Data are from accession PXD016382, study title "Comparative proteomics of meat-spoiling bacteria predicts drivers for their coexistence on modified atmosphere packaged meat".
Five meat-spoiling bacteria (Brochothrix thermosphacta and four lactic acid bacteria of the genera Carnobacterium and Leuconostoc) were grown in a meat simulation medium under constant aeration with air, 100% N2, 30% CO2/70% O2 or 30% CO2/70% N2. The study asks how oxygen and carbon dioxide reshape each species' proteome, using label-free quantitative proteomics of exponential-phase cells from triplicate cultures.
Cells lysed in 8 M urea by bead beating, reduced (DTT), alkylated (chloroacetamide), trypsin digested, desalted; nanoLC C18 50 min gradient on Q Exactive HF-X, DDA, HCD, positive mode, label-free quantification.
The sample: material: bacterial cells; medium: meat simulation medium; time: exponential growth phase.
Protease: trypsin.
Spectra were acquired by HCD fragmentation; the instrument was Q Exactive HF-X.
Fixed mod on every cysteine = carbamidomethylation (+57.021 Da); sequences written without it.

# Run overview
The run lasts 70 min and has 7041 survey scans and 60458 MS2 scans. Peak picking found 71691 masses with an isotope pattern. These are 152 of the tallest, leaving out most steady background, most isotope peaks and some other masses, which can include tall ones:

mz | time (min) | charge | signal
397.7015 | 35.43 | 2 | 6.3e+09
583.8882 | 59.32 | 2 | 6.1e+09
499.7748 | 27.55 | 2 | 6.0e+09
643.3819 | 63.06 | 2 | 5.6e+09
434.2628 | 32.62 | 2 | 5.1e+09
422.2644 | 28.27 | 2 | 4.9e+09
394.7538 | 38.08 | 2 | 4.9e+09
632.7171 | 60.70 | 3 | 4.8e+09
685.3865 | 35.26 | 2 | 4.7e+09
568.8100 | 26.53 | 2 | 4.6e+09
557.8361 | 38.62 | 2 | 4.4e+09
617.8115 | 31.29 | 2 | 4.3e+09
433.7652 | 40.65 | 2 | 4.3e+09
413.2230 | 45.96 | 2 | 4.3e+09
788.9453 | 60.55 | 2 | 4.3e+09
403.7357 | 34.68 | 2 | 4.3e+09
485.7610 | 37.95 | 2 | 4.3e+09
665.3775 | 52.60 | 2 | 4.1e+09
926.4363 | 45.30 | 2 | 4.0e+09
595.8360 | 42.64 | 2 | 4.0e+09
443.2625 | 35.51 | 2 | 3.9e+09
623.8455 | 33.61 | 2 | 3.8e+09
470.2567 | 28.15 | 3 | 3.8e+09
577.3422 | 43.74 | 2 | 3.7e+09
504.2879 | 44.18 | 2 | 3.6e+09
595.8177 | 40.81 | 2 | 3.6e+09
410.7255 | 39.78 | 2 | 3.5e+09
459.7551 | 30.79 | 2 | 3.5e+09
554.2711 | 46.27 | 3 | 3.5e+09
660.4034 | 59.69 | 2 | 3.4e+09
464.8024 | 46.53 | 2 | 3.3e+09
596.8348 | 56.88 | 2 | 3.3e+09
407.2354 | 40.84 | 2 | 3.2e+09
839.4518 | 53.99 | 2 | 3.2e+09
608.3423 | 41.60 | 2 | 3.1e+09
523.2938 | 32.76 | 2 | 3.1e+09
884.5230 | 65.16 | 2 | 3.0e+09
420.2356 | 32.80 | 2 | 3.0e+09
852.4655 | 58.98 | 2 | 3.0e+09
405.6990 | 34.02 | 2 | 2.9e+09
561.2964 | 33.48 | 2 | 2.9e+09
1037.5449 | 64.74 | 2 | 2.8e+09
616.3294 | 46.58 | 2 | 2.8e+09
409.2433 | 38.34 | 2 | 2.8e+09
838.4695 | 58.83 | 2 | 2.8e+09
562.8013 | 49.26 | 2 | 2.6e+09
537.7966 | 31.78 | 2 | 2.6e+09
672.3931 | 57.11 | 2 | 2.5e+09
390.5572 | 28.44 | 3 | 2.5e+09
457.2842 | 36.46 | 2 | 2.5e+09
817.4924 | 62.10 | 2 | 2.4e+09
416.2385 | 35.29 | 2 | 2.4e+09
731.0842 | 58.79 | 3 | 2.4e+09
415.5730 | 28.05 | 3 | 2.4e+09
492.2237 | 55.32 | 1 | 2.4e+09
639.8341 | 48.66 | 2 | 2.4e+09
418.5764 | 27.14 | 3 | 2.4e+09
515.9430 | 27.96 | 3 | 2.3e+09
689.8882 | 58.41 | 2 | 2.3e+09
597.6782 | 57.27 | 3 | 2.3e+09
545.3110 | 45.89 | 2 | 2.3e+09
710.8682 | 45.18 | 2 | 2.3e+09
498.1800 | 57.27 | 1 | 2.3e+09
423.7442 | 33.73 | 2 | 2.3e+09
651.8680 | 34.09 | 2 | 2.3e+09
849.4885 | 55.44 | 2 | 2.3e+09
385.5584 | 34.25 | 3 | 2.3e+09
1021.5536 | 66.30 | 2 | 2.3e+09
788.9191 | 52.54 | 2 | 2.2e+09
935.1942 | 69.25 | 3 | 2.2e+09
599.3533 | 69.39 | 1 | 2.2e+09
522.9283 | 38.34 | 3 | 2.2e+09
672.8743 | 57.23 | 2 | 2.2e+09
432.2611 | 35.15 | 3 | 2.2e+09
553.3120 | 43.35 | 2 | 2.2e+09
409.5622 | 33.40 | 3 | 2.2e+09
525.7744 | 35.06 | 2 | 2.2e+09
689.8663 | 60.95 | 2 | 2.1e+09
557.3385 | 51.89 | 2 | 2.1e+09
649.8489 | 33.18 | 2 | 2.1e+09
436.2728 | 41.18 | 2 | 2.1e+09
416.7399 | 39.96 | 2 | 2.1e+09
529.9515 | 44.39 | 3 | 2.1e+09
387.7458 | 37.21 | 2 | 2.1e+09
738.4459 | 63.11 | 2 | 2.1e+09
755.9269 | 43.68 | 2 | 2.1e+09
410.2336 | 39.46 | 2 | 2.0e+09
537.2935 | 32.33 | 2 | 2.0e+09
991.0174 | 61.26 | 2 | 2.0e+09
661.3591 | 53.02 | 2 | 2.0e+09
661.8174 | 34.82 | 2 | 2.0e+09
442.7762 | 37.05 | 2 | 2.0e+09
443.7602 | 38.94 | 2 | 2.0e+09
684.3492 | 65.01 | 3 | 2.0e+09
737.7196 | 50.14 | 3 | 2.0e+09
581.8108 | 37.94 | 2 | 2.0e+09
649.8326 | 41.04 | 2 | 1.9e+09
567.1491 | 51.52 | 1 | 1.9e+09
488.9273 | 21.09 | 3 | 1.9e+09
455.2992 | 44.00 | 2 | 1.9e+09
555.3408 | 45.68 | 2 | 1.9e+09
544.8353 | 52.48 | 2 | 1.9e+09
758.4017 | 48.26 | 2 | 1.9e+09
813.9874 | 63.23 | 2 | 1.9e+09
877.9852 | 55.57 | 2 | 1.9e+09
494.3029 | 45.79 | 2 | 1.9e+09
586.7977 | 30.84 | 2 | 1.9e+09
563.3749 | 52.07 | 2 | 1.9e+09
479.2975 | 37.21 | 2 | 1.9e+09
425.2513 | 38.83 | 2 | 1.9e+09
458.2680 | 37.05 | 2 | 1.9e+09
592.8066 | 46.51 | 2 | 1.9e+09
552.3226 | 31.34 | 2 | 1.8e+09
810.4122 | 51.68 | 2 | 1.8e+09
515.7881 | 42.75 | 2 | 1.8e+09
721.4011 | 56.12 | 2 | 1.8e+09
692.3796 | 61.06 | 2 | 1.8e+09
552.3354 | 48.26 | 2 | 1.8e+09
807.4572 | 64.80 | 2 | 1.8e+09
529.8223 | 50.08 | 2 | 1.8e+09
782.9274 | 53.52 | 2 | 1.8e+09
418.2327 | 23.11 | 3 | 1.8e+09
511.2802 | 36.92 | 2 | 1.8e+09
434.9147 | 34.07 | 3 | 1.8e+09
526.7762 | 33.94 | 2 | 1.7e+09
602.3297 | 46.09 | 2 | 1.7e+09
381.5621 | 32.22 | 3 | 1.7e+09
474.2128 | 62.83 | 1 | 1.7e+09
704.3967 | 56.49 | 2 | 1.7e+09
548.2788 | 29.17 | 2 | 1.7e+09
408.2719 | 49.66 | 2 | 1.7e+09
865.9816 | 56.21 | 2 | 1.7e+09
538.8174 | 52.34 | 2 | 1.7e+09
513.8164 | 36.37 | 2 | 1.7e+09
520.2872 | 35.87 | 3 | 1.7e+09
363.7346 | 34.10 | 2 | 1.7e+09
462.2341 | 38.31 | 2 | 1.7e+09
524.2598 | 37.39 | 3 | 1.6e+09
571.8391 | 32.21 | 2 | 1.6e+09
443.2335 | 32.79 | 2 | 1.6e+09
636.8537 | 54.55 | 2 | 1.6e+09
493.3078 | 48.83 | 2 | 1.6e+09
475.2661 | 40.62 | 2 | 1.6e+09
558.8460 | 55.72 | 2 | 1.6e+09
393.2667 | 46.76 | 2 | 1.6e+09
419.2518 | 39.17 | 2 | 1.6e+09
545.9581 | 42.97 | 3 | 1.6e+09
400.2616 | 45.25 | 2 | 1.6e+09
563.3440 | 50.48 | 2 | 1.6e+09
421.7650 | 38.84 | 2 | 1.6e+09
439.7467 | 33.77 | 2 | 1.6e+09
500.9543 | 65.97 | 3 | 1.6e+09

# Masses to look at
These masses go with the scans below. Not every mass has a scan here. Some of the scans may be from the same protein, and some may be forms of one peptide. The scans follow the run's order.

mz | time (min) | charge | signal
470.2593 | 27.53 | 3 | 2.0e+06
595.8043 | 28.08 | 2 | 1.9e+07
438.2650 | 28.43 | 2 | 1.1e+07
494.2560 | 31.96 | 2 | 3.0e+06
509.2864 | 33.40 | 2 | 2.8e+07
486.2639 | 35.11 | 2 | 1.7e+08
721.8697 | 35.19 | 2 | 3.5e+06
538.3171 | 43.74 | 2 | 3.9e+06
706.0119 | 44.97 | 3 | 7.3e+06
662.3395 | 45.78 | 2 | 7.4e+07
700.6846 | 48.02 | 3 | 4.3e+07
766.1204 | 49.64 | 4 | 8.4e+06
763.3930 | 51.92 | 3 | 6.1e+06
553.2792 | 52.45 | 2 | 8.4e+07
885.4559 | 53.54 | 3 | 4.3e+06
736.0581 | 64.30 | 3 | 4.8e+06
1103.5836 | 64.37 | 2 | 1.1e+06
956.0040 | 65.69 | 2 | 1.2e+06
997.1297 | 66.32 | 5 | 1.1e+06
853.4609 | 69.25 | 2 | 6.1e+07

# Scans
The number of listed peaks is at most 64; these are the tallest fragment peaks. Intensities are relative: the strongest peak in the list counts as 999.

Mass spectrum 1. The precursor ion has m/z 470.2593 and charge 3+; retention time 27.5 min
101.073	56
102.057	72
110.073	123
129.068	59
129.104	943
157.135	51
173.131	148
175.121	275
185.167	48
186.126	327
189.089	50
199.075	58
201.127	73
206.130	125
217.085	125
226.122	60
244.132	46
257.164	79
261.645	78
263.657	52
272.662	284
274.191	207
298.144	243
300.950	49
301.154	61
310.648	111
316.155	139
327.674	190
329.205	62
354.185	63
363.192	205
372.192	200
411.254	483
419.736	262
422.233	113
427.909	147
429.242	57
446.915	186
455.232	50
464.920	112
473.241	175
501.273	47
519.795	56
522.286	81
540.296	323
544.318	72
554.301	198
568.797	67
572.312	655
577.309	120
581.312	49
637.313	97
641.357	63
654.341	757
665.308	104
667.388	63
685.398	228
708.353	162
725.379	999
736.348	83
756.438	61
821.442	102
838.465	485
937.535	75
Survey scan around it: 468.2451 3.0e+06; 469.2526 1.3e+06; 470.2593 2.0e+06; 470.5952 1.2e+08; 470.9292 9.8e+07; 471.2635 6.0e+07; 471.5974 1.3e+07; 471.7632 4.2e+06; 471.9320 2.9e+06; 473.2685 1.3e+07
First choice: not identified

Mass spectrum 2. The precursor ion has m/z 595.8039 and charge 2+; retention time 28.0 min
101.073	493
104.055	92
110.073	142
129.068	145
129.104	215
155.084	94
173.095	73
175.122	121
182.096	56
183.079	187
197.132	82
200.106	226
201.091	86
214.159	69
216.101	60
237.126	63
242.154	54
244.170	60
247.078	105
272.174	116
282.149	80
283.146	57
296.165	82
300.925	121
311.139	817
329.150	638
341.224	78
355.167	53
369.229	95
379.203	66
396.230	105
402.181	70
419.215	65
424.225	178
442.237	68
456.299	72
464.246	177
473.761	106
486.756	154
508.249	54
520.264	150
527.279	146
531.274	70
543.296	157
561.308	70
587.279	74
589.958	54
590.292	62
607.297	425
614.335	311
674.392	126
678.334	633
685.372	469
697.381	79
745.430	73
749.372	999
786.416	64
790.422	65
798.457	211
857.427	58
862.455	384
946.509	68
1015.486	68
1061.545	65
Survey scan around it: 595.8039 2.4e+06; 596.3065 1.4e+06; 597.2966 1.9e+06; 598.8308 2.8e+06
First choice: EAQIAASTM(ox)PR
Conf.: firm
From: Glutamate--tRNA ligase (gltX, A0A1D2LJ95)
Assigned peaks:
- 101.073: immonium Q
- 104.055: immonium M
- 173.095: a2
- 175.122: y1
- 183.079: b2-18
- 200.106: int(AQ)
- 201.091: b2
- 214.159: int(QI-28)
- 242.154: int(QI)
- 272.174: y2
- 311.139: b3-18
- 329.150: b3
- 402.181: y3-17
- 419.215: y3
- 424.225: b4-18
- 442.237: b4
- 486.756: y9-18^2
- 520.264: y4
- 531.274: y10^2
- 543.296: y5-64
- 607.297: y5
- 614.335: y6-64
- 678.334: y6
- 685.372: y7-64
- 749.372: y7
- 798.457: y8-64
- 862.455: y8
- 1061.545: y10

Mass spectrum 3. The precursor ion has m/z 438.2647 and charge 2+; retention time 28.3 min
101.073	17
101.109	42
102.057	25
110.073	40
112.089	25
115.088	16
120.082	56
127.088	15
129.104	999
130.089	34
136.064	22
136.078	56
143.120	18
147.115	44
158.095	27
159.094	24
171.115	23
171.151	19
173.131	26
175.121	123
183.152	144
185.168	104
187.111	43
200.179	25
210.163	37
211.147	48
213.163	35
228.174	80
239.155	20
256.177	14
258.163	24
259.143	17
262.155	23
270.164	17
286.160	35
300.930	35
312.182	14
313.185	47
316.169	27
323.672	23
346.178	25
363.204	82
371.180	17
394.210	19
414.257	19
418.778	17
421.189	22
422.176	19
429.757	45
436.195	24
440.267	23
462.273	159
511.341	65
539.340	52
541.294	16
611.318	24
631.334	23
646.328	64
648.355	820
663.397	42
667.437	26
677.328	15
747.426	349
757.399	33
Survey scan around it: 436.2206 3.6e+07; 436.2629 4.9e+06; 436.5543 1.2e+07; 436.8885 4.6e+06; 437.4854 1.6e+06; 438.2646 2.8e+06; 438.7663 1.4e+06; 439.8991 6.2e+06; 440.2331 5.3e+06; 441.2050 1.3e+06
First choice: KVWVSTR
Conf.: firm
From: Large ribosomal subunit protein bL28 (rpmB, A0A1D2KXN7)
Assigned peaks:
- 101.109: a1
- 112.089: immonium R-17
- 158.095: y1-17
- 159.094: immonium W
- 175.121: y1
- 187.111: int(VS)
- 200.179: a2
- 210.163: b2-18
- 211.147: b2-17
- 228.174: b2
- 258.163: int(VW-28)
- 259.143: y2-17
- 286.160: int(VW)
- 316.169: y5-17^2
- 346.178: y3-17
- 363.204: y3
- 414.257: b3
- 462.273: y4
- 631.334: y5-17
- 648.355: y5
- 747.426: y6

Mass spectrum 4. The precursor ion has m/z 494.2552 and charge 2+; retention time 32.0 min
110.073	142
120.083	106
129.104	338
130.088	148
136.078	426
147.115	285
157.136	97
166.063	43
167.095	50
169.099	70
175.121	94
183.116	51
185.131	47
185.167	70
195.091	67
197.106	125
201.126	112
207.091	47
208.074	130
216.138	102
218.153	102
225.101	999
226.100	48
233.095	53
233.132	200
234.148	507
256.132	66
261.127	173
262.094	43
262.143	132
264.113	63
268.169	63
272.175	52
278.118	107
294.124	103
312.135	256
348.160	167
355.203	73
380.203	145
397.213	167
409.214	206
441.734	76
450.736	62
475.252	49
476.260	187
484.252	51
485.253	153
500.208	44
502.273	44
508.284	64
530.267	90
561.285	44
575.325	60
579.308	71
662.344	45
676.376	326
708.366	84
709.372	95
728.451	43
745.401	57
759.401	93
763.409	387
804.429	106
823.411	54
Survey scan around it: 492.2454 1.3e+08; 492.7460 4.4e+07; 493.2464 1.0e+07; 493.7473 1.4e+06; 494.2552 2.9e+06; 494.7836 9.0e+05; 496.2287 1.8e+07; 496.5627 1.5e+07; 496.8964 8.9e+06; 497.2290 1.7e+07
First choice: SHSPAVFDK
Conf.: firm
From: Glutamate--tRNA ligase (gltX, A0A1D2LJ95)
Assigned peaks:
- 110.073: immonium H
- 120.083: immonium F
- 129.104: y1-18
- 130.088: y1-17
- 147.115: y1
- 169.099: int(PA)
- 197.106: a2
- 207.091: b2-18
- 225.101: b2
- 256.132: int(SPA)
- 262.143: y2
- 268.169: int(PAV)
- 294.124: b3-18
- 312.135: b3
- 355.203: int(SPAV)
- 409.214: y3
- 441.734: y8-18^2
- 450.736: y8^2
- 485.253: precursor-18^2
- 508.284: y4
- 530.267: int(PAVFD)
- 561.285: b6-18
- 676.376: y6
- 745.401: y7-18
- 763.409: y7

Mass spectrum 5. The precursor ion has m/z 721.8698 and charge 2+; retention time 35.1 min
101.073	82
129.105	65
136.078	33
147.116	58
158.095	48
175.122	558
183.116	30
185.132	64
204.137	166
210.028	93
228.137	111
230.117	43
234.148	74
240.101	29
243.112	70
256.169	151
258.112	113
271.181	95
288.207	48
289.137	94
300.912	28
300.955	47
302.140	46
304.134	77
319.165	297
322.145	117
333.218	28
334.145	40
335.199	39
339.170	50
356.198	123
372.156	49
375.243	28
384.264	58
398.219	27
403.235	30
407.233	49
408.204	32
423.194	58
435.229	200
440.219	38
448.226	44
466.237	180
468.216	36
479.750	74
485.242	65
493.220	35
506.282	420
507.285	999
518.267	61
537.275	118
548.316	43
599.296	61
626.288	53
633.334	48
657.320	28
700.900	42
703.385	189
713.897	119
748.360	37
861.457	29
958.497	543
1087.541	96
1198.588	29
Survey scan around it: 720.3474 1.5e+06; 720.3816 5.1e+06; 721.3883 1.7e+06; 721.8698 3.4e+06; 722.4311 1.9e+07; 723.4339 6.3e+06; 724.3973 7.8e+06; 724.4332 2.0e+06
First choice: LNQEPLDNADVSK
Conf.: firm
From: Uncharacterized protein (CNY62_01320, A0A1D2LTS1)
Assigned peaks:
- 101.073: immonium Q
- 129.105: y1-18
- 147.116: y1
- 228.137: b2
- 234.148: y2
- 333.218: y3
- 339.170: b3-17
- 356.198: b3
- 468.216: b4-17
- 479.750: y9^2
- 485.242: b4
- 599.296: y11-18^2
- 633.334: y6
- 748.360: y7
- 958.497: y9
- 1087.541: y10

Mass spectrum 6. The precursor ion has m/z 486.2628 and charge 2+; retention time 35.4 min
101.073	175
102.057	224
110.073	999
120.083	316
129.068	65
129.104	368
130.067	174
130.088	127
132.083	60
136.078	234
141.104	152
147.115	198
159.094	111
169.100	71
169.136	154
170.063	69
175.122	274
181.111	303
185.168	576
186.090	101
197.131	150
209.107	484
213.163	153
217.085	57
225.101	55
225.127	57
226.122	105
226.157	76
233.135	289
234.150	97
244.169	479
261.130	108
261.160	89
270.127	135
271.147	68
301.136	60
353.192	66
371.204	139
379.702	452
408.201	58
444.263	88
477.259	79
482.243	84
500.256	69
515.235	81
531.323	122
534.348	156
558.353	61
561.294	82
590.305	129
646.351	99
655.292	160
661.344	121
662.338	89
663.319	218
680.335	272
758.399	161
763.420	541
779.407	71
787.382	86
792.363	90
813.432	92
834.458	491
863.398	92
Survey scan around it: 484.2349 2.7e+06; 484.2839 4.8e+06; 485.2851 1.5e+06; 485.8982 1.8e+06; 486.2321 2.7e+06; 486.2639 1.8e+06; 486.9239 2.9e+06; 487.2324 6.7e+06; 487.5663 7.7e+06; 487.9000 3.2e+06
First choice: HAGGDFVLR
Conf.: firm
From: Glutamate--tRNA ligase (gltX, A0A1D2LJ95)
Assigned peaks:
- 110.073: immonium H
- 120.083: immonium F
- 175.122: y1
- 181.111: a2
- 186.090: int(AGG)
- 209.107: b2
- 477.259: precursor-18^2
- 534.348: y4
- 763.420: y7
- 834.458: y8
Likely interfering peptide: M(ox)LFGQAEYEHSK/3 at m/z 485.90, with y1 147.115, y2 234.150, b2 261.130, b3 408.201, y4 500.256, y5 663.319, y6 792.363, y7 863.398

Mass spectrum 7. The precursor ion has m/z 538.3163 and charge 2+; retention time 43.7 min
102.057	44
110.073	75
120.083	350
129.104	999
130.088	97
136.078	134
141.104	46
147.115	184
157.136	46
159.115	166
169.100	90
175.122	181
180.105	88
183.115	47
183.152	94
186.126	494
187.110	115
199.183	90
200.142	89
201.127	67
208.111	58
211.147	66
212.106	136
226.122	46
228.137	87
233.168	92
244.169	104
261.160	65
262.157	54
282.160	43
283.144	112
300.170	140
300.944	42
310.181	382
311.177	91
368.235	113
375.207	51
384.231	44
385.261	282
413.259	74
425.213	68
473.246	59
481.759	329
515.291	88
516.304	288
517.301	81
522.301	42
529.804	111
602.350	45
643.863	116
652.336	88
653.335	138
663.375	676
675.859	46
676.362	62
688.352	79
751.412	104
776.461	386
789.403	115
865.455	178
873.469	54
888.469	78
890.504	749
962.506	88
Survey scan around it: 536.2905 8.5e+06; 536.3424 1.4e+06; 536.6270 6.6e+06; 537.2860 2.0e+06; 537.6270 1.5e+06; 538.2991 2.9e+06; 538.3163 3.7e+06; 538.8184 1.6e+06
First choice: GKNLFMPIR
Conf.: firm
From: Glutamate--tRNA ligase (gltX, A0A1D2LJ95)
Assigned peaks:
- 120.083: immonium F
- 169.100: b2-17
- 175.122: y1
- 186.126: b2
- 200.142: int(NL-28)
- 228.137: int(NL)
- 282.160: b3-18
- 283.144: b3-17
- 300.170: b3
- 368.235: y3-17
- 375.207: int(NLF)
- 385.261: y3
- 413.259: b4
- 516.304: y4
- 529.804: precursor-17^2
- 663.375: y5
- 776.461: y6
- 890.504: y7
Likely interfering peptide: LPNVNIDYK/2 at m/z 538.30, with y1 147.115, b2 211.147, y2 310.181, y5 652.336, y6 751.412, y7 865.455, y8 962.506

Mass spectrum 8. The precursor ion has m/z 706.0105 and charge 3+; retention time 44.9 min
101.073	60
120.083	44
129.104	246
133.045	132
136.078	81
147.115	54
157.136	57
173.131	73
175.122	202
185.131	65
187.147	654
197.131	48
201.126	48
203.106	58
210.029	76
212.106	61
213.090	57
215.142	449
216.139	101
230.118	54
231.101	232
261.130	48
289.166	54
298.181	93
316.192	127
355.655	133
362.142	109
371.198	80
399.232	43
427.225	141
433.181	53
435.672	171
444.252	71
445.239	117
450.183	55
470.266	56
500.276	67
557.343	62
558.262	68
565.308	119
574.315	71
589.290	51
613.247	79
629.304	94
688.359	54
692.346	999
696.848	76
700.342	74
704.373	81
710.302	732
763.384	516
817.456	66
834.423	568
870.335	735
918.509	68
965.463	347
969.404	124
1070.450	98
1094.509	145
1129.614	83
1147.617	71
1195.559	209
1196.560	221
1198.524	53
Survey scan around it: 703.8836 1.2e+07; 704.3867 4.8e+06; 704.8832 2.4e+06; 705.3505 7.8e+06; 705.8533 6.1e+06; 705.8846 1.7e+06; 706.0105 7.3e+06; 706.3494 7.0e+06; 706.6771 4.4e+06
First choice: SKEVLM(ox)LTQTVCPYCDR
Conf.: firm
From: Glutaredoxin (BTBSAS_140013, A0A1D2K7X3)
Assigned peaks:
- 101.073: immonium Q
- 133.045: immonium C(cam)
- 136.078: immonium Y
- 175.122: y1
- 216.139: b2
- 355.655: y5^2
- 427.225: b4-17
- 435.672: y6^2
- 444.252: b4
- 450.183: y3
- 557.343: b5
- 565.308: b10-18^2
- 574.315: b10^2
- 613.247: y4
- 700.342: precursor-17^3
- 704.373: b6
- 710.302: y5
- 817.456: b7
- 870.335: y6
- 918.509: b8
- 969.404: y7
- 1070.450: y8
- 1129.614: b10-18
- 1147.617: b10
- 1198.524: y9

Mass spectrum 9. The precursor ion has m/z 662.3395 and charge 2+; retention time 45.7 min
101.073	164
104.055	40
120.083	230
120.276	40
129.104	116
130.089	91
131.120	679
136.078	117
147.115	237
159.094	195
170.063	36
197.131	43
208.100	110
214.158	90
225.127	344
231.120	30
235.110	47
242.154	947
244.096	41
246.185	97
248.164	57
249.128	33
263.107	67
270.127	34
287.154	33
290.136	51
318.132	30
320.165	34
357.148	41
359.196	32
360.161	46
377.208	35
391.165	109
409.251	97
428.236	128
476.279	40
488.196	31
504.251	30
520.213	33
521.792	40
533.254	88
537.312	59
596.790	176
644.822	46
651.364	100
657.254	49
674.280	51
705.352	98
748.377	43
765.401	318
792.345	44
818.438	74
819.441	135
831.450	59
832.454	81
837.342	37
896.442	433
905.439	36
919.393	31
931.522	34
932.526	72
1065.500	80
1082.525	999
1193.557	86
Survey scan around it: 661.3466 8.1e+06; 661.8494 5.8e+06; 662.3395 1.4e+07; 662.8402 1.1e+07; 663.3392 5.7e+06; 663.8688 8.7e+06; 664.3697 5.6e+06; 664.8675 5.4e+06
First choice: LQWMNNQYVK
Conf.: firm
From: Glutamate--tRNA ligase (gltX, A0A1D2LJ95)
Assigned peaks:
- 101.073: immonium Q
- 104.055: immonium M
- 129.104: y1-18
- 130.089: y1-17
- 136.078: immonium Y
- 147.115: y1
- 159.094: immonium W
- 214.158: a2
- 225.127: b2-17
- 242.154: b2
- 246.185: y2
- 290.136: int(WM-28)
- 318.132: int(WM)
- 409.251: y3
- 428.236: b3
- 488.196: int(MNNQ)
- 533.254: y8-17^2
- 537.312: y4
- 748.377: y6-17
- 765.401: y6
- 896.442: y7
- 1065.500: y8-17
- 1082.525: y8
- 1193.557: y9-17
Likely interfering peptide: FDQLINDVETK/2 at m/z 661.35, with y2 248.164, b2 263.107, y3 377.208, b3 391.165, y4 476.279, b4 504.251, y6 705.352, y7 818.438, y8 931.522

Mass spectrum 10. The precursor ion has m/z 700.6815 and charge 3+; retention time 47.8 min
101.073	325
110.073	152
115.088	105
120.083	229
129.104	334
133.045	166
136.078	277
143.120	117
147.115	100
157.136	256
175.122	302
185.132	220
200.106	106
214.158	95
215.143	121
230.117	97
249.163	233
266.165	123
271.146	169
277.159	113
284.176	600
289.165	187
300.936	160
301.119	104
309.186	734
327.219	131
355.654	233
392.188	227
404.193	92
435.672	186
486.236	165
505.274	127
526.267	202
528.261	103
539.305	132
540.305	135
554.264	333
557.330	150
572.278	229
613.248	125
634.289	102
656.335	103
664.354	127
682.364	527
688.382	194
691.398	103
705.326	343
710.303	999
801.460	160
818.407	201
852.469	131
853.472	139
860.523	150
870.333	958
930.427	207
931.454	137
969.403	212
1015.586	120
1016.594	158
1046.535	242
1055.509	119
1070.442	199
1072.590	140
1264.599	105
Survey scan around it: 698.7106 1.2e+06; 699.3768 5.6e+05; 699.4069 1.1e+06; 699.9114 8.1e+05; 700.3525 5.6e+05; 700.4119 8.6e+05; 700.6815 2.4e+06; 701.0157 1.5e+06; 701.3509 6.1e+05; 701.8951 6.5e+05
Compared with scan 8, this peptide measures about 15.99 Da lighter. The peaks in common include scan 8's y1, y4, y5, y5^2, y6, y6^2, y7 and y8. Shifted by that mass: that scan's b6 to 688.382, b7 to 801.460.
First choice: SKEVLMLTQTVCPYCDR
Conf.: firm
From: Glutaredoxin (BTBSAS_140013, A0A1D2K7X3)
Assigned peaks:
- 101.073: immonium Q
- 133.045: immonium C(cam)
- 136.078: immonium Y
- 175.122: y1
- 355.654: y5^2
- 435.672: y6^2
- 540.305: b5-17
- 557.330: b5
- 613.248: y4
- 688.382: b6
- 710.303: y5
- 801.460: b7
- 870.333: y6
- 969.403: y7
- 1070.442: y8

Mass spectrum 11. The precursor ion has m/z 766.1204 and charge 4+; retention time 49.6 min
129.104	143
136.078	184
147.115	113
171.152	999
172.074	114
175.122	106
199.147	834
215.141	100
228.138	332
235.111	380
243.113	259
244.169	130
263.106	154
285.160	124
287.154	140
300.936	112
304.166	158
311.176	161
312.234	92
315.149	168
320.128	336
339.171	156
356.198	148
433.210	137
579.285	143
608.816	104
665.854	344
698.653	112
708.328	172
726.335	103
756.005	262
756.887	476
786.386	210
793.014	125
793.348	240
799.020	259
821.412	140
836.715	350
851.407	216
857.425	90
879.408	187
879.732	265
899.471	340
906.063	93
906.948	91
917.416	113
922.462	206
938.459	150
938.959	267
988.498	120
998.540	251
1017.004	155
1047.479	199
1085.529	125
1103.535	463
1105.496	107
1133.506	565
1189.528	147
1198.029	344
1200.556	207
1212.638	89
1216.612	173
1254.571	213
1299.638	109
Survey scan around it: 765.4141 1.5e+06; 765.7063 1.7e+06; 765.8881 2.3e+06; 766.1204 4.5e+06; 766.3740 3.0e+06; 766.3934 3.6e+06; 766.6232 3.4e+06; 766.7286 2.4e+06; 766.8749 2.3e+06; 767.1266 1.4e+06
First choice: VVLNGALEGDYNDHIEFINREDDEER
Conf.: good
From: Glutaredoxin (BTBSAS_140013, A0A1D2K7X3)
Assigned peaks:
- 136.078: immonium Y
- 171.152: a2
- 175.122: y1
- 199.147: b2
- 243.113: int(NGA)
- 285.160: int(LNG)
- 304.166: y2
- 312.234: b3
- 356.198: int(LNGA)
- 433.210: y3
- 698.653: y16^3
- 726.335: y11^2
- 756.005: y18^3
- 799.020: y19^3
- 836.715: y20^3
- 851.407: y13^2
- 879.408: y22^3
- 917.416: y23^3
- 1047.479: y16^2
- 1133.506: y18^2
- 1198.029: y19^2
- 1254.571: y20^2

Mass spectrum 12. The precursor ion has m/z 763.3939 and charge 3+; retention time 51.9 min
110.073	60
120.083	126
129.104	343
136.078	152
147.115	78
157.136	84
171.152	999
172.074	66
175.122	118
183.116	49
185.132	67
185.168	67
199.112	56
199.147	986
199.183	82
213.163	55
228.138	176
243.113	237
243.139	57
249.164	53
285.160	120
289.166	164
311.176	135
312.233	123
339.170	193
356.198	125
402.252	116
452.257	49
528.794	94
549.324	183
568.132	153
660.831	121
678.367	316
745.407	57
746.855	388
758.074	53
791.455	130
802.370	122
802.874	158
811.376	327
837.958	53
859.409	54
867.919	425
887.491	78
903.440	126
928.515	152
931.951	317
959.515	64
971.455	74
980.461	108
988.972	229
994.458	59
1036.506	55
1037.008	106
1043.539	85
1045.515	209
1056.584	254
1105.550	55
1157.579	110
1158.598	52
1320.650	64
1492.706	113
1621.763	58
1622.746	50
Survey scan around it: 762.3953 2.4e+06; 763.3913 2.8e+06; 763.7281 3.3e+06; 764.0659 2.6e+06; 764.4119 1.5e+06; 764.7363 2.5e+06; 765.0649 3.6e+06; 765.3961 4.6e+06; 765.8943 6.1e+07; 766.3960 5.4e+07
Relative to scan 11, this peptide measures about 773.29 Da lighter. Recurring here: that scan's b2, b3 and y1. Shifted by that mass, divided by the ion's charge: that scan's y16^2 to 660.831 (y10^2 here), y18^2 to 746.855 (y12^2 here), y19^2 to 811.376 (y13^2 here), y20^2 to 867.919 (y14^2 here).
First choice: VVLNGALEGDYNDHIEFINR
Conf.: firm
From: Glutaredoxin (BTBSAS_140013, A0A1D2K7X3)
Assigned peaks:
- 110.073: immonium H
- 120.083: immonium F
- 136.078: immonium Y
- 157.136: int(AL-28)
- 171.152: a2
- 172.074: int(NG)
- 175.122: y1
- 185.132: int(AL)
- 185.168: int(VL-28)
- 199.147: b2
- 213.163: int(VL)
- 228.138: int(LN)
- 243.113: int(NGA)
- 243.139: int(LE)
- 285.160: int(LNG)
- 289.166: y2
- 312.233: b3
- 356.198: int(LNGA)
- 402.252: y3
- 549.324: y4
- 660.831: y10^2
- 678.367: y5
- 746.855: y12^2
- 791.455: y6
- 802.370: y13-18^2
- 802.874: y13-18^2 M+1
- 811.376: y13^2
- 859.409: y14-17^2
- 867.919: y14^2
- 903.440: y15^2
- 928.515: y7
- 931.951: y16^2
- 980.461: y17-17^2
- 988.972: y17^2
- 1036.506: y18-18^2
- 1037.008: y18-17^2
- 1043.539: y8
- 1045.515: y18^2
- 1157.579: y9
- 1320.650: y10
- 1492.706: y12

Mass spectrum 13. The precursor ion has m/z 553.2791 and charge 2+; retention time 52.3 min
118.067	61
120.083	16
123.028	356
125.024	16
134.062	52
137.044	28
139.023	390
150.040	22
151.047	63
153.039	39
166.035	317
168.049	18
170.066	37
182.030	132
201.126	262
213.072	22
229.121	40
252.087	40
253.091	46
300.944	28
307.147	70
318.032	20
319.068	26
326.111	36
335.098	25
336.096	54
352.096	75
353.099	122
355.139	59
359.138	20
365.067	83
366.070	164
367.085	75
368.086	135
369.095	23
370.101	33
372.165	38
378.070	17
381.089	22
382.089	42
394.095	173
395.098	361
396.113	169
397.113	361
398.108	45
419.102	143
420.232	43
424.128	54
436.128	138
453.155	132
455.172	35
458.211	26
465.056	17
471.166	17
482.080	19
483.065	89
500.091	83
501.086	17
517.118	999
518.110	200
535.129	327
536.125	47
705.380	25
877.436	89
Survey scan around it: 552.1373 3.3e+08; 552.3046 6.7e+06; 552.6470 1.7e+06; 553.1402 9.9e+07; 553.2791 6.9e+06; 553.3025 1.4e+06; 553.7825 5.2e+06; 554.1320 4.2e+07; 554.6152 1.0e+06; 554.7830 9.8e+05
First choice: DIGDWVICK
Conf.: good
From: Glutamate--tRNA ligase (gltX, A0A1D2LJ95)
Assigned peaks:
- 201.126: a2
- 229.121: b2
- 307.147: y2
- 420.232: y3
- 705.380: y5
- 877.436: y7

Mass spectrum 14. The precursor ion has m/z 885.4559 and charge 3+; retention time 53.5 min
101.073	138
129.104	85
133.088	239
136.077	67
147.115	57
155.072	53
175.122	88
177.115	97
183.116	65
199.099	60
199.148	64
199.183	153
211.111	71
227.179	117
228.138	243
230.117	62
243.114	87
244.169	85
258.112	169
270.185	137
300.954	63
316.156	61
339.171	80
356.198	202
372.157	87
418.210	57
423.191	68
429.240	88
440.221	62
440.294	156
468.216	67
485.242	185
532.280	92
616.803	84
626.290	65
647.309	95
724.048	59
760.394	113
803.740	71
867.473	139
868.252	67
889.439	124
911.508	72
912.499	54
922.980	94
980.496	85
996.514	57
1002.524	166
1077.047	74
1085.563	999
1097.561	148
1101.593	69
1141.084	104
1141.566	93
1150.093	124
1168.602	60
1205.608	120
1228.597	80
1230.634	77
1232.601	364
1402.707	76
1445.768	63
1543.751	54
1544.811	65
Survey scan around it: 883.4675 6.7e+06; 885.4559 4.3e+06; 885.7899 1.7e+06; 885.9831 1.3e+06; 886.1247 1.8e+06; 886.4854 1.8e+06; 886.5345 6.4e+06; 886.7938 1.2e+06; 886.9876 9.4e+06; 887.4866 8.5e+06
Against scan 5, the neutral mass is about 1211.62 Da heavier. Recurring here: scan 5's b2, b3 and b4. Shifted by that mass, divided by the ion's charge: scan 5's y2 to 1445.768 (y12 here), y9^2 to 1085.563 (y19^2 here).
First choice: LNQEPLDNADVSKEVLEIDEVER
Conf.: firm
From: Uncharacterized protein (CNY62_01320, A0A1D2LTS1)
Assigned peaks:
- 101.073: immonium Q
- 175.122: y1
- 211.111: b2-17
- 228.138: b2
- 230.117: int(QE-28)
- 243.114: int(NQ)
- 258.112: int(QE)
- 339.171: b3-17
- 356.198: b3
- 372.157: int(NQE)
- 440.221: int(PLDN)
- 468.216: b4-17
- 485.242: b4
- 532.280: y4
- 626.290: int(PLDNAD)
- 647.309: y5
- 760.394: y6
- 889.439: y7
- 922.980: y16^2
- 980.496: y17^2
- 1002.524: y8
- 1077.047: y19-17^2
- 1085.563: y19^2
- 1101.593: y9
- 1141.084: y20-18^2
- 1141.566: y20-17^2
- 1150.093: y20^2
- 1205.608: y21-17^2
- 1230.634: y10
- 1445.768: y12

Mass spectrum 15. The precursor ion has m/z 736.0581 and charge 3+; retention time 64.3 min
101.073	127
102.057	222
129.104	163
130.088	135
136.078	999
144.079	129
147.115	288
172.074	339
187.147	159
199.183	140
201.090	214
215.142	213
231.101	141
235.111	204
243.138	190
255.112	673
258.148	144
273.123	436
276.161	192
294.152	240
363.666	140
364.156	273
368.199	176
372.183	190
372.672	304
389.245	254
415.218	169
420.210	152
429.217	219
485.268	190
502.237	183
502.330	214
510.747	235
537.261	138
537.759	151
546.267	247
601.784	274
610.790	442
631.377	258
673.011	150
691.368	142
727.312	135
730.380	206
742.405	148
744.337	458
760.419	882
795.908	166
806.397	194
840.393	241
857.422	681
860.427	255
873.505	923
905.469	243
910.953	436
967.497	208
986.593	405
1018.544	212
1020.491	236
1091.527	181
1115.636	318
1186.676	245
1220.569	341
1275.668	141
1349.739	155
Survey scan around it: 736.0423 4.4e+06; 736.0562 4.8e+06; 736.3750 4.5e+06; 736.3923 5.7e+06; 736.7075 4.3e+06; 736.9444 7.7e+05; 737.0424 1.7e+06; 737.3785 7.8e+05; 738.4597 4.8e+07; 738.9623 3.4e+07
First choice: QSERNEIYAELIEELLEK
Conf.: firm
From: Glutamate--tRNA ligase (gltX, A0A1D2LJ95)
Assigned peaks:
- 101.073: a1
- 102.057: immonium E
- 129.104: y1-18
- 130.088: y1-17
- 136.078: immonium Y
- 147.115: y1
- 201.090: int(AE)
- 215.142: int(EI-28)
- 235.111: int(YA)
- 243.138: int(EI)
- 258.148: y2-18
- 276.161: y2
- 363.666: b6-18^2
- 364.156: b6-17^2
- 372.183: int(IEE)
- 372.672: b6^2
- 389.245: y3
- 420.210: b7-18^2
- 429.217: b7^2
- 485.268: int(ELIE)
- 502.237: b8-17^2
- 502.330: y4
- 510.747: b8^2
- 537.261: b9-18^2
- 537.759: b9-17^2
- 546.267: b9^2
- 601.784: b10-18^2
- 610.790: b10^2
- 631.377: y5
- 727.312: b6-17
- 730.380: precursor-17^3
- 742.405: y6-18
- 744.337: b6
- 760.419: y6
- 840.393: b7-17
- 857.422: b7
- 873.505: y7
- 986.593: y8
- 1020.491: b8
- 1091.527: b9
- 1115.636: y9
- 1186.676: y10
- 1220.569: b10
- 1349.739: y11
Likely interfering peptide: NGTLTEESVQEIVDHFIM(ox)K/3 at m/z 736.03, with b2 172.074, b3 273.123, y2 294.152, y5 691.368, y6 806.397, y7 905.469

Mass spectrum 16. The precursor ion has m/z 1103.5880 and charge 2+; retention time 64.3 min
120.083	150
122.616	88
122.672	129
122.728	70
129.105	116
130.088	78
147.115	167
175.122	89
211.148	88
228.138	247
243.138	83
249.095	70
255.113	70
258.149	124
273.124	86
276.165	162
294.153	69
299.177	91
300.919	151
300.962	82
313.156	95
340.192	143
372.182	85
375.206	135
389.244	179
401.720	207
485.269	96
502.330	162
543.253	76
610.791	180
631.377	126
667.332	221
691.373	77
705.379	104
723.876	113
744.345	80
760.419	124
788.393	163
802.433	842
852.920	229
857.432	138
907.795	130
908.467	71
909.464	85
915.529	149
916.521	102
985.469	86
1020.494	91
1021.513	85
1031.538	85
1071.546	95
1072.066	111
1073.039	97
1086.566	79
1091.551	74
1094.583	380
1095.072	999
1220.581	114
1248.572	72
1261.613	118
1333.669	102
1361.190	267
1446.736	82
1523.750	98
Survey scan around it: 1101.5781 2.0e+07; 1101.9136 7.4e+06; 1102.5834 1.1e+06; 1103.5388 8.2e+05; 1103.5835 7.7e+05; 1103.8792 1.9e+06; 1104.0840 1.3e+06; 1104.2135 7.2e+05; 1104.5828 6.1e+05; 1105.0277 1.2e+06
The same neutral mass as scan 15, in a different charge state and at about the same time. Recurring here: that scan's b8, b10, b10^2, y1, y3, y4, y5 and y6.
First choice: QSERNEIYAELIEELLEK
Conf.: good
From: Glutamate--tRNA ligase (gltX, A0A1D2LJ95)
Assigned peaks:
- 129.105: y1-18
- 130.088: y1-17
- 147.115: y1
- 258.149: y2-18
- 372.182: int(IEE)
- 389.244: y3
- 485.269: int(ELIE)
- 502.330: y4
- 610.791: b10^2
- 631.377: y5
- 667.332: b11^2
- 723.876: b12^2
- 744.345: b6
- 760.419: y6
- 788.393: b13^2
- 852.920: b14^2
- 857.432: b7
- 909.464: b15^2
- 1020.494: b8
- 1021.513: b17-18^2
- 1094.583: precursor-18^2
- 1095.072: precursor-17^2
- 1220.581: b10
- 1333.669: b11
- 1446.736: b12

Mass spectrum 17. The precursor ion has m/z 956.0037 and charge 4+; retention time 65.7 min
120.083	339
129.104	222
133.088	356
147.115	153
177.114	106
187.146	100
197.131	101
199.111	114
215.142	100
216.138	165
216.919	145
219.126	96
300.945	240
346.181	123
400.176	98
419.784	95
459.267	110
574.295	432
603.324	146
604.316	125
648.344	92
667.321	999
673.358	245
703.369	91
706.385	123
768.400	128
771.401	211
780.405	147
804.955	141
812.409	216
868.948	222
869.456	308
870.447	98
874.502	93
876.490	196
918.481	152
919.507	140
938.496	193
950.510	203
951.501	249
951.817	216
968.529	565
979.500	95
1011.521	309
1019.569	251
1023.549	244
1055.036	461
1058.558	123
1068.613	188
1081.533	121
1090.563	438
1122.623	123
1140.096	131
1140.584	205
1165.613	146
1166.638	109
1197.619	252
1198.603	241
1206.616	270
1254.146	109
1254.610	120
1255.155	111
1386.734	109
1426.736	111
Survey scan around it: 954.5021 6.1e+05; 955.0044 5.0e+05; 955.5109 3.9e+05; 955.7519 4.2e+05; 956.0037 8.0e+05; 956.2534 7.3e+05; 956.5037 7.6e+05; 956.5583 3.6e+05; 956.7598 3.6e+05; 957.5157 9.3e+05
First choice: SKYEFLTVPTFIDVASGEVLSDSKPDTIIPFM(ox)EK with an M+1 precursor
Conf.: good
From: Glutaredoxin (BTBSAS_140013, A0A1D2K7X3)
Assigned peaks:
- 120.083: immonium F
- 129.104: y1-18
- 147.115: y1
- 187.146: int(LT-28)
- 197.131: int(VP)
- 199.111: b2-17
- 215.142: int(LT)
- 216.138: b2
- 346.181: int(PTF)
- 459.267: int(PTFI)
- 574.295: int(PTFID)
- 603.324: y5-64
- 648.344: b11-18^2
- 667.321: y5
- 673.358: int(PTFIDV)
- 768.400: b6
- 771.401: b13^2
- 780.405: y6
- 812.409: y14^2
- 868.948: y15^2
- 869.456: b7
- 918.481: y16^2
- 950.510: b8-18
- 951.501: b8-17
- 968.529: b8
- 1011.521: y18^2
- 1055.036: y19^2
- 1058.558: y20-64^2
- 1081.533: y20-18^2
- 1090.563: y20^2
- 1140.096: y21^2
- 1166.638: b10
- 1197.619: y22^2
- 1206.616: y10
- 1254.146: y23^2
- 1426.736: y26^2

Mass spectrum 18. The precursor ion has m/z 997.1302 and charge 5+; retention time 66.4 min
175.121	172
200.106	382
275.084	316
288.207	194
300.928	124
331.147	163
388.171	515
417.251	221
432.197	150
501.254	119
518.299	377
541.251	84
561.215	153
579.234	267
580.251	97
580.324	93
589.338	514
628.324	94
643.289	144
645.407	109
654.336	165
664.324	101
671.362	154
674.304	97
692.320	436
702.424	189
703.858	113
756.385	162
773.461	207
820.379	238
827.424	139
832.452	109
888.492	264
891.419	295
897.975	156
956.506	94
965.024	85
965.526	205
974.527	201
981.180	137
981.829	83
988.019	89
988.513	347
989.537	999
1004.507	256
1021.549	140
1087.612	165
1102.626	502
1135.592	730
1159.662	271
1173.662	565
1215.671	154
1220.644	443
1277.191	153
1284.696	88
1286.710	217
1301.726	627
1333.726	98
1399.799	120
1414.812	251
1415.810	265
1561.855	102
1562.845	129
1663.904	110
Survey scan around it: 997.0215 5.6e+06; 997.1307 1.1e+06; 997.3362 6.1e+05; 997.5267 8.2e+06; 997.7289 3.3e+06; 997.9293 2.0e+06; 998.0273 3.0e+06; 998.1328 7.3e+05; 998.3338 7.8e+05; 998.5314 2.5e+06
First choice: not identified

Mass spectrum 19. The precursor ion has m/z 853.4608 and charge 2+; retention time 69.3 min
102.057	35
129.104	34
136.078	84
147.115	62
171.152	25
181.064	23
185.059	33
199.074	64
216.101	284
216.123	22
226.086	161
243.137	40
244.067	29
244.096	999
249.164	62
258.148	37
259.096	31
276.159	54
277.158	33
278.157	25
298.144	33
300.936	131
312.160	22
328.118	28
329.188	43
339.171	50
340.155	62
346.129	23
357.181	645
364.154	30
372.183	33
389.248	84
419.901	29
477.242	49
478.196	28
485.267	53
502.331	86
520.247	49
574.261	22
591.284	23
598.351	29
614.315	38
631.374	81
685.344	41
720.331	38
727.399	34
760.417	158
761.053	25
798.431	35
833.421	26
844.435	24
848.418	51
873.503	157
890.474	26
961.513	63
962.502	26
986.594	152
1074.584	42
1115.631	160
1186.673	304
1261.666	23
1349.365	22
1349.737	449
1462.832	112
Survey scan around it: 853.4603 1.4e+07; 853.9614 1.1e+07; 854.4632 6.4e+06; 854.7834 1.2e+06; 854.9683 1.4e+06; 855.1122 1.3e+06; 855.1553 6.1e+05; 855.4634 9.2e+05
Relative to scan 15, the neutral mass is about 500.25 Da lighter. Shared peaks include scan 15's y4, y5, y6, y7, y8, y9, y10 and y11. Shifted by that mass: scan 15's b6 to 244.096 (b2 here), b7 to 357.181 (b3 here), b8 to 520.247 (b4 here), b9 to 591.284 (b5 here), b10 to 720.331 (b6 here).
First choice: NEIYAELIEELLEK
Conf.: firm
From: Glutamate--tRNA ligase (gltX, A0A1D2LJ95)
Assigned peaks:
- 102.057: immonium E
- 129.104: y1-18
- 136.078: immonium Y
- 147.115: y1
- 216.101: a2
- 226.086: b2-18
- 243.137: int(EI)
- 244.096: b2
- 249.164: int(IY-28)
- 258.148: y2-18
- 259.096: int(EE)
- 276.159: y2
- 277.158: int(IY)
- 329.188: a3
- 339.171: b3-18
- 340.155: b3-17
- 357.181: b3
- 364.154: int(YAE)
- 372.183: int(IEE)
- 389.248: y3
- 477.242: int(EIYA)
- 485.267: int(ELIE)
- 502.331: y4
- 520.247: b4
- 574.261: b5-17
- 591.284: b5
- 631.374: y5
- 720.331: b6
- 760.417: y6
- 833.421: b7
- 873.503: y7
- 986.594: y8
- 1115.631: y9
- 1186.673: y10
- 1349.737: y11
- 1462.832: y12

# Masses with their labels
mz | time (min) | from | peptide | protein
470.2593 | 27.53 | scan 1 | unknown | -
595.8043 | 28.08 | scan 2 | EAQIAASTM(ox)PR | gltX
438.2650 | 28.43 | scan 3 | KVWVSTR | rpmB
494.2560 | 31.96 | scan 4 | SHSPAVFDK | gltX
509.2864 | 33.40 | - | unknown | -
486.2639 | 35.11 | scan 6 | HAGGDFVLR | gltX
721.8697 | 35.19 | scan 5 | LNQEPLDNADVSK | Uncharacterized protein (A0A1D2LTS1)
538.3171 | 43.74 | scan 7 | GKNLFMPIR | gltX
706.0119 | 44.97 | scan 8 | SKEVLM(ox)LTQTVCPYCDR | Glutaredoxin (A0A1D2K7X3)
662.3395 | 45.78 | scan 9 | LQWMNNQYVK | gltX
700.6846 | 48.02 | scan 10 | SKEVLMLTQTVCPYCDR | Glutaredoxin (A0A1D2K7X3)
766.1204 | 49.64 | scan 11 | VVLNGALEGDYNDHIEFINREDDEER | Glutaredoxin (A0A1D2K7X3)
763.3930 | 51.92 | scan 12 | VVLNGALEGDYNDHIEFINR | Glutaredoxin (A0A1D2K7X3)
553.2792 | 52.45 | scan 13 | DIGDWVICK | gltX
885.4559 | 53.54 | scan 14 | LNQEPLDNADVSKEVLEIDEVER | Uncharacterized protein (A0A1D2LTS1)
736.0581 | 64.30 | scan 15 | QSERNEIYAELIEELLEK | gltX
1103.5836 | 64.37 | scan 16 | QSERNEIYAELIEELLEK | gltX
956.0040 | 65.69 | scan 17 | SKYEFLTVPTFIDVASGEVLSDSKPDTIIPFM(ox)EK with an M+1 precursor | Glutaredoxin (A0A1D2K7X3)
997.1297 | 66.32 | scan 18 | unknown | -
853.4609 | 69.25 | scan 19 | NEIYAELIEELLEK | gltX

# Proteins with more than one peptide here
- Scans 2, 4, 6, 7, 9, 13, 15, 16 and 19: 8 peptides of Glutamate--tRNA ligase (gltX, A0A1D2LJ95). These scans cover residues 34-42, 88-105, 123-133, 184-192, 313-321, 324-333 and 449-457 of its 489 residues.
- Scans 5 and 14: 2 peptides of Uncharacterized protein (CNY62_01320, A0A1D2LTS1). These scans cover residues 256-278 of its 286 residues.
- Scans 8, 10, 11, 12 and 17: 4 peptides of Glutaredoxin (BTBSAS_140013, A0A1D2K7X3). These scans cover residues 2-18, 21-46 and 52-85 of its 89 residues.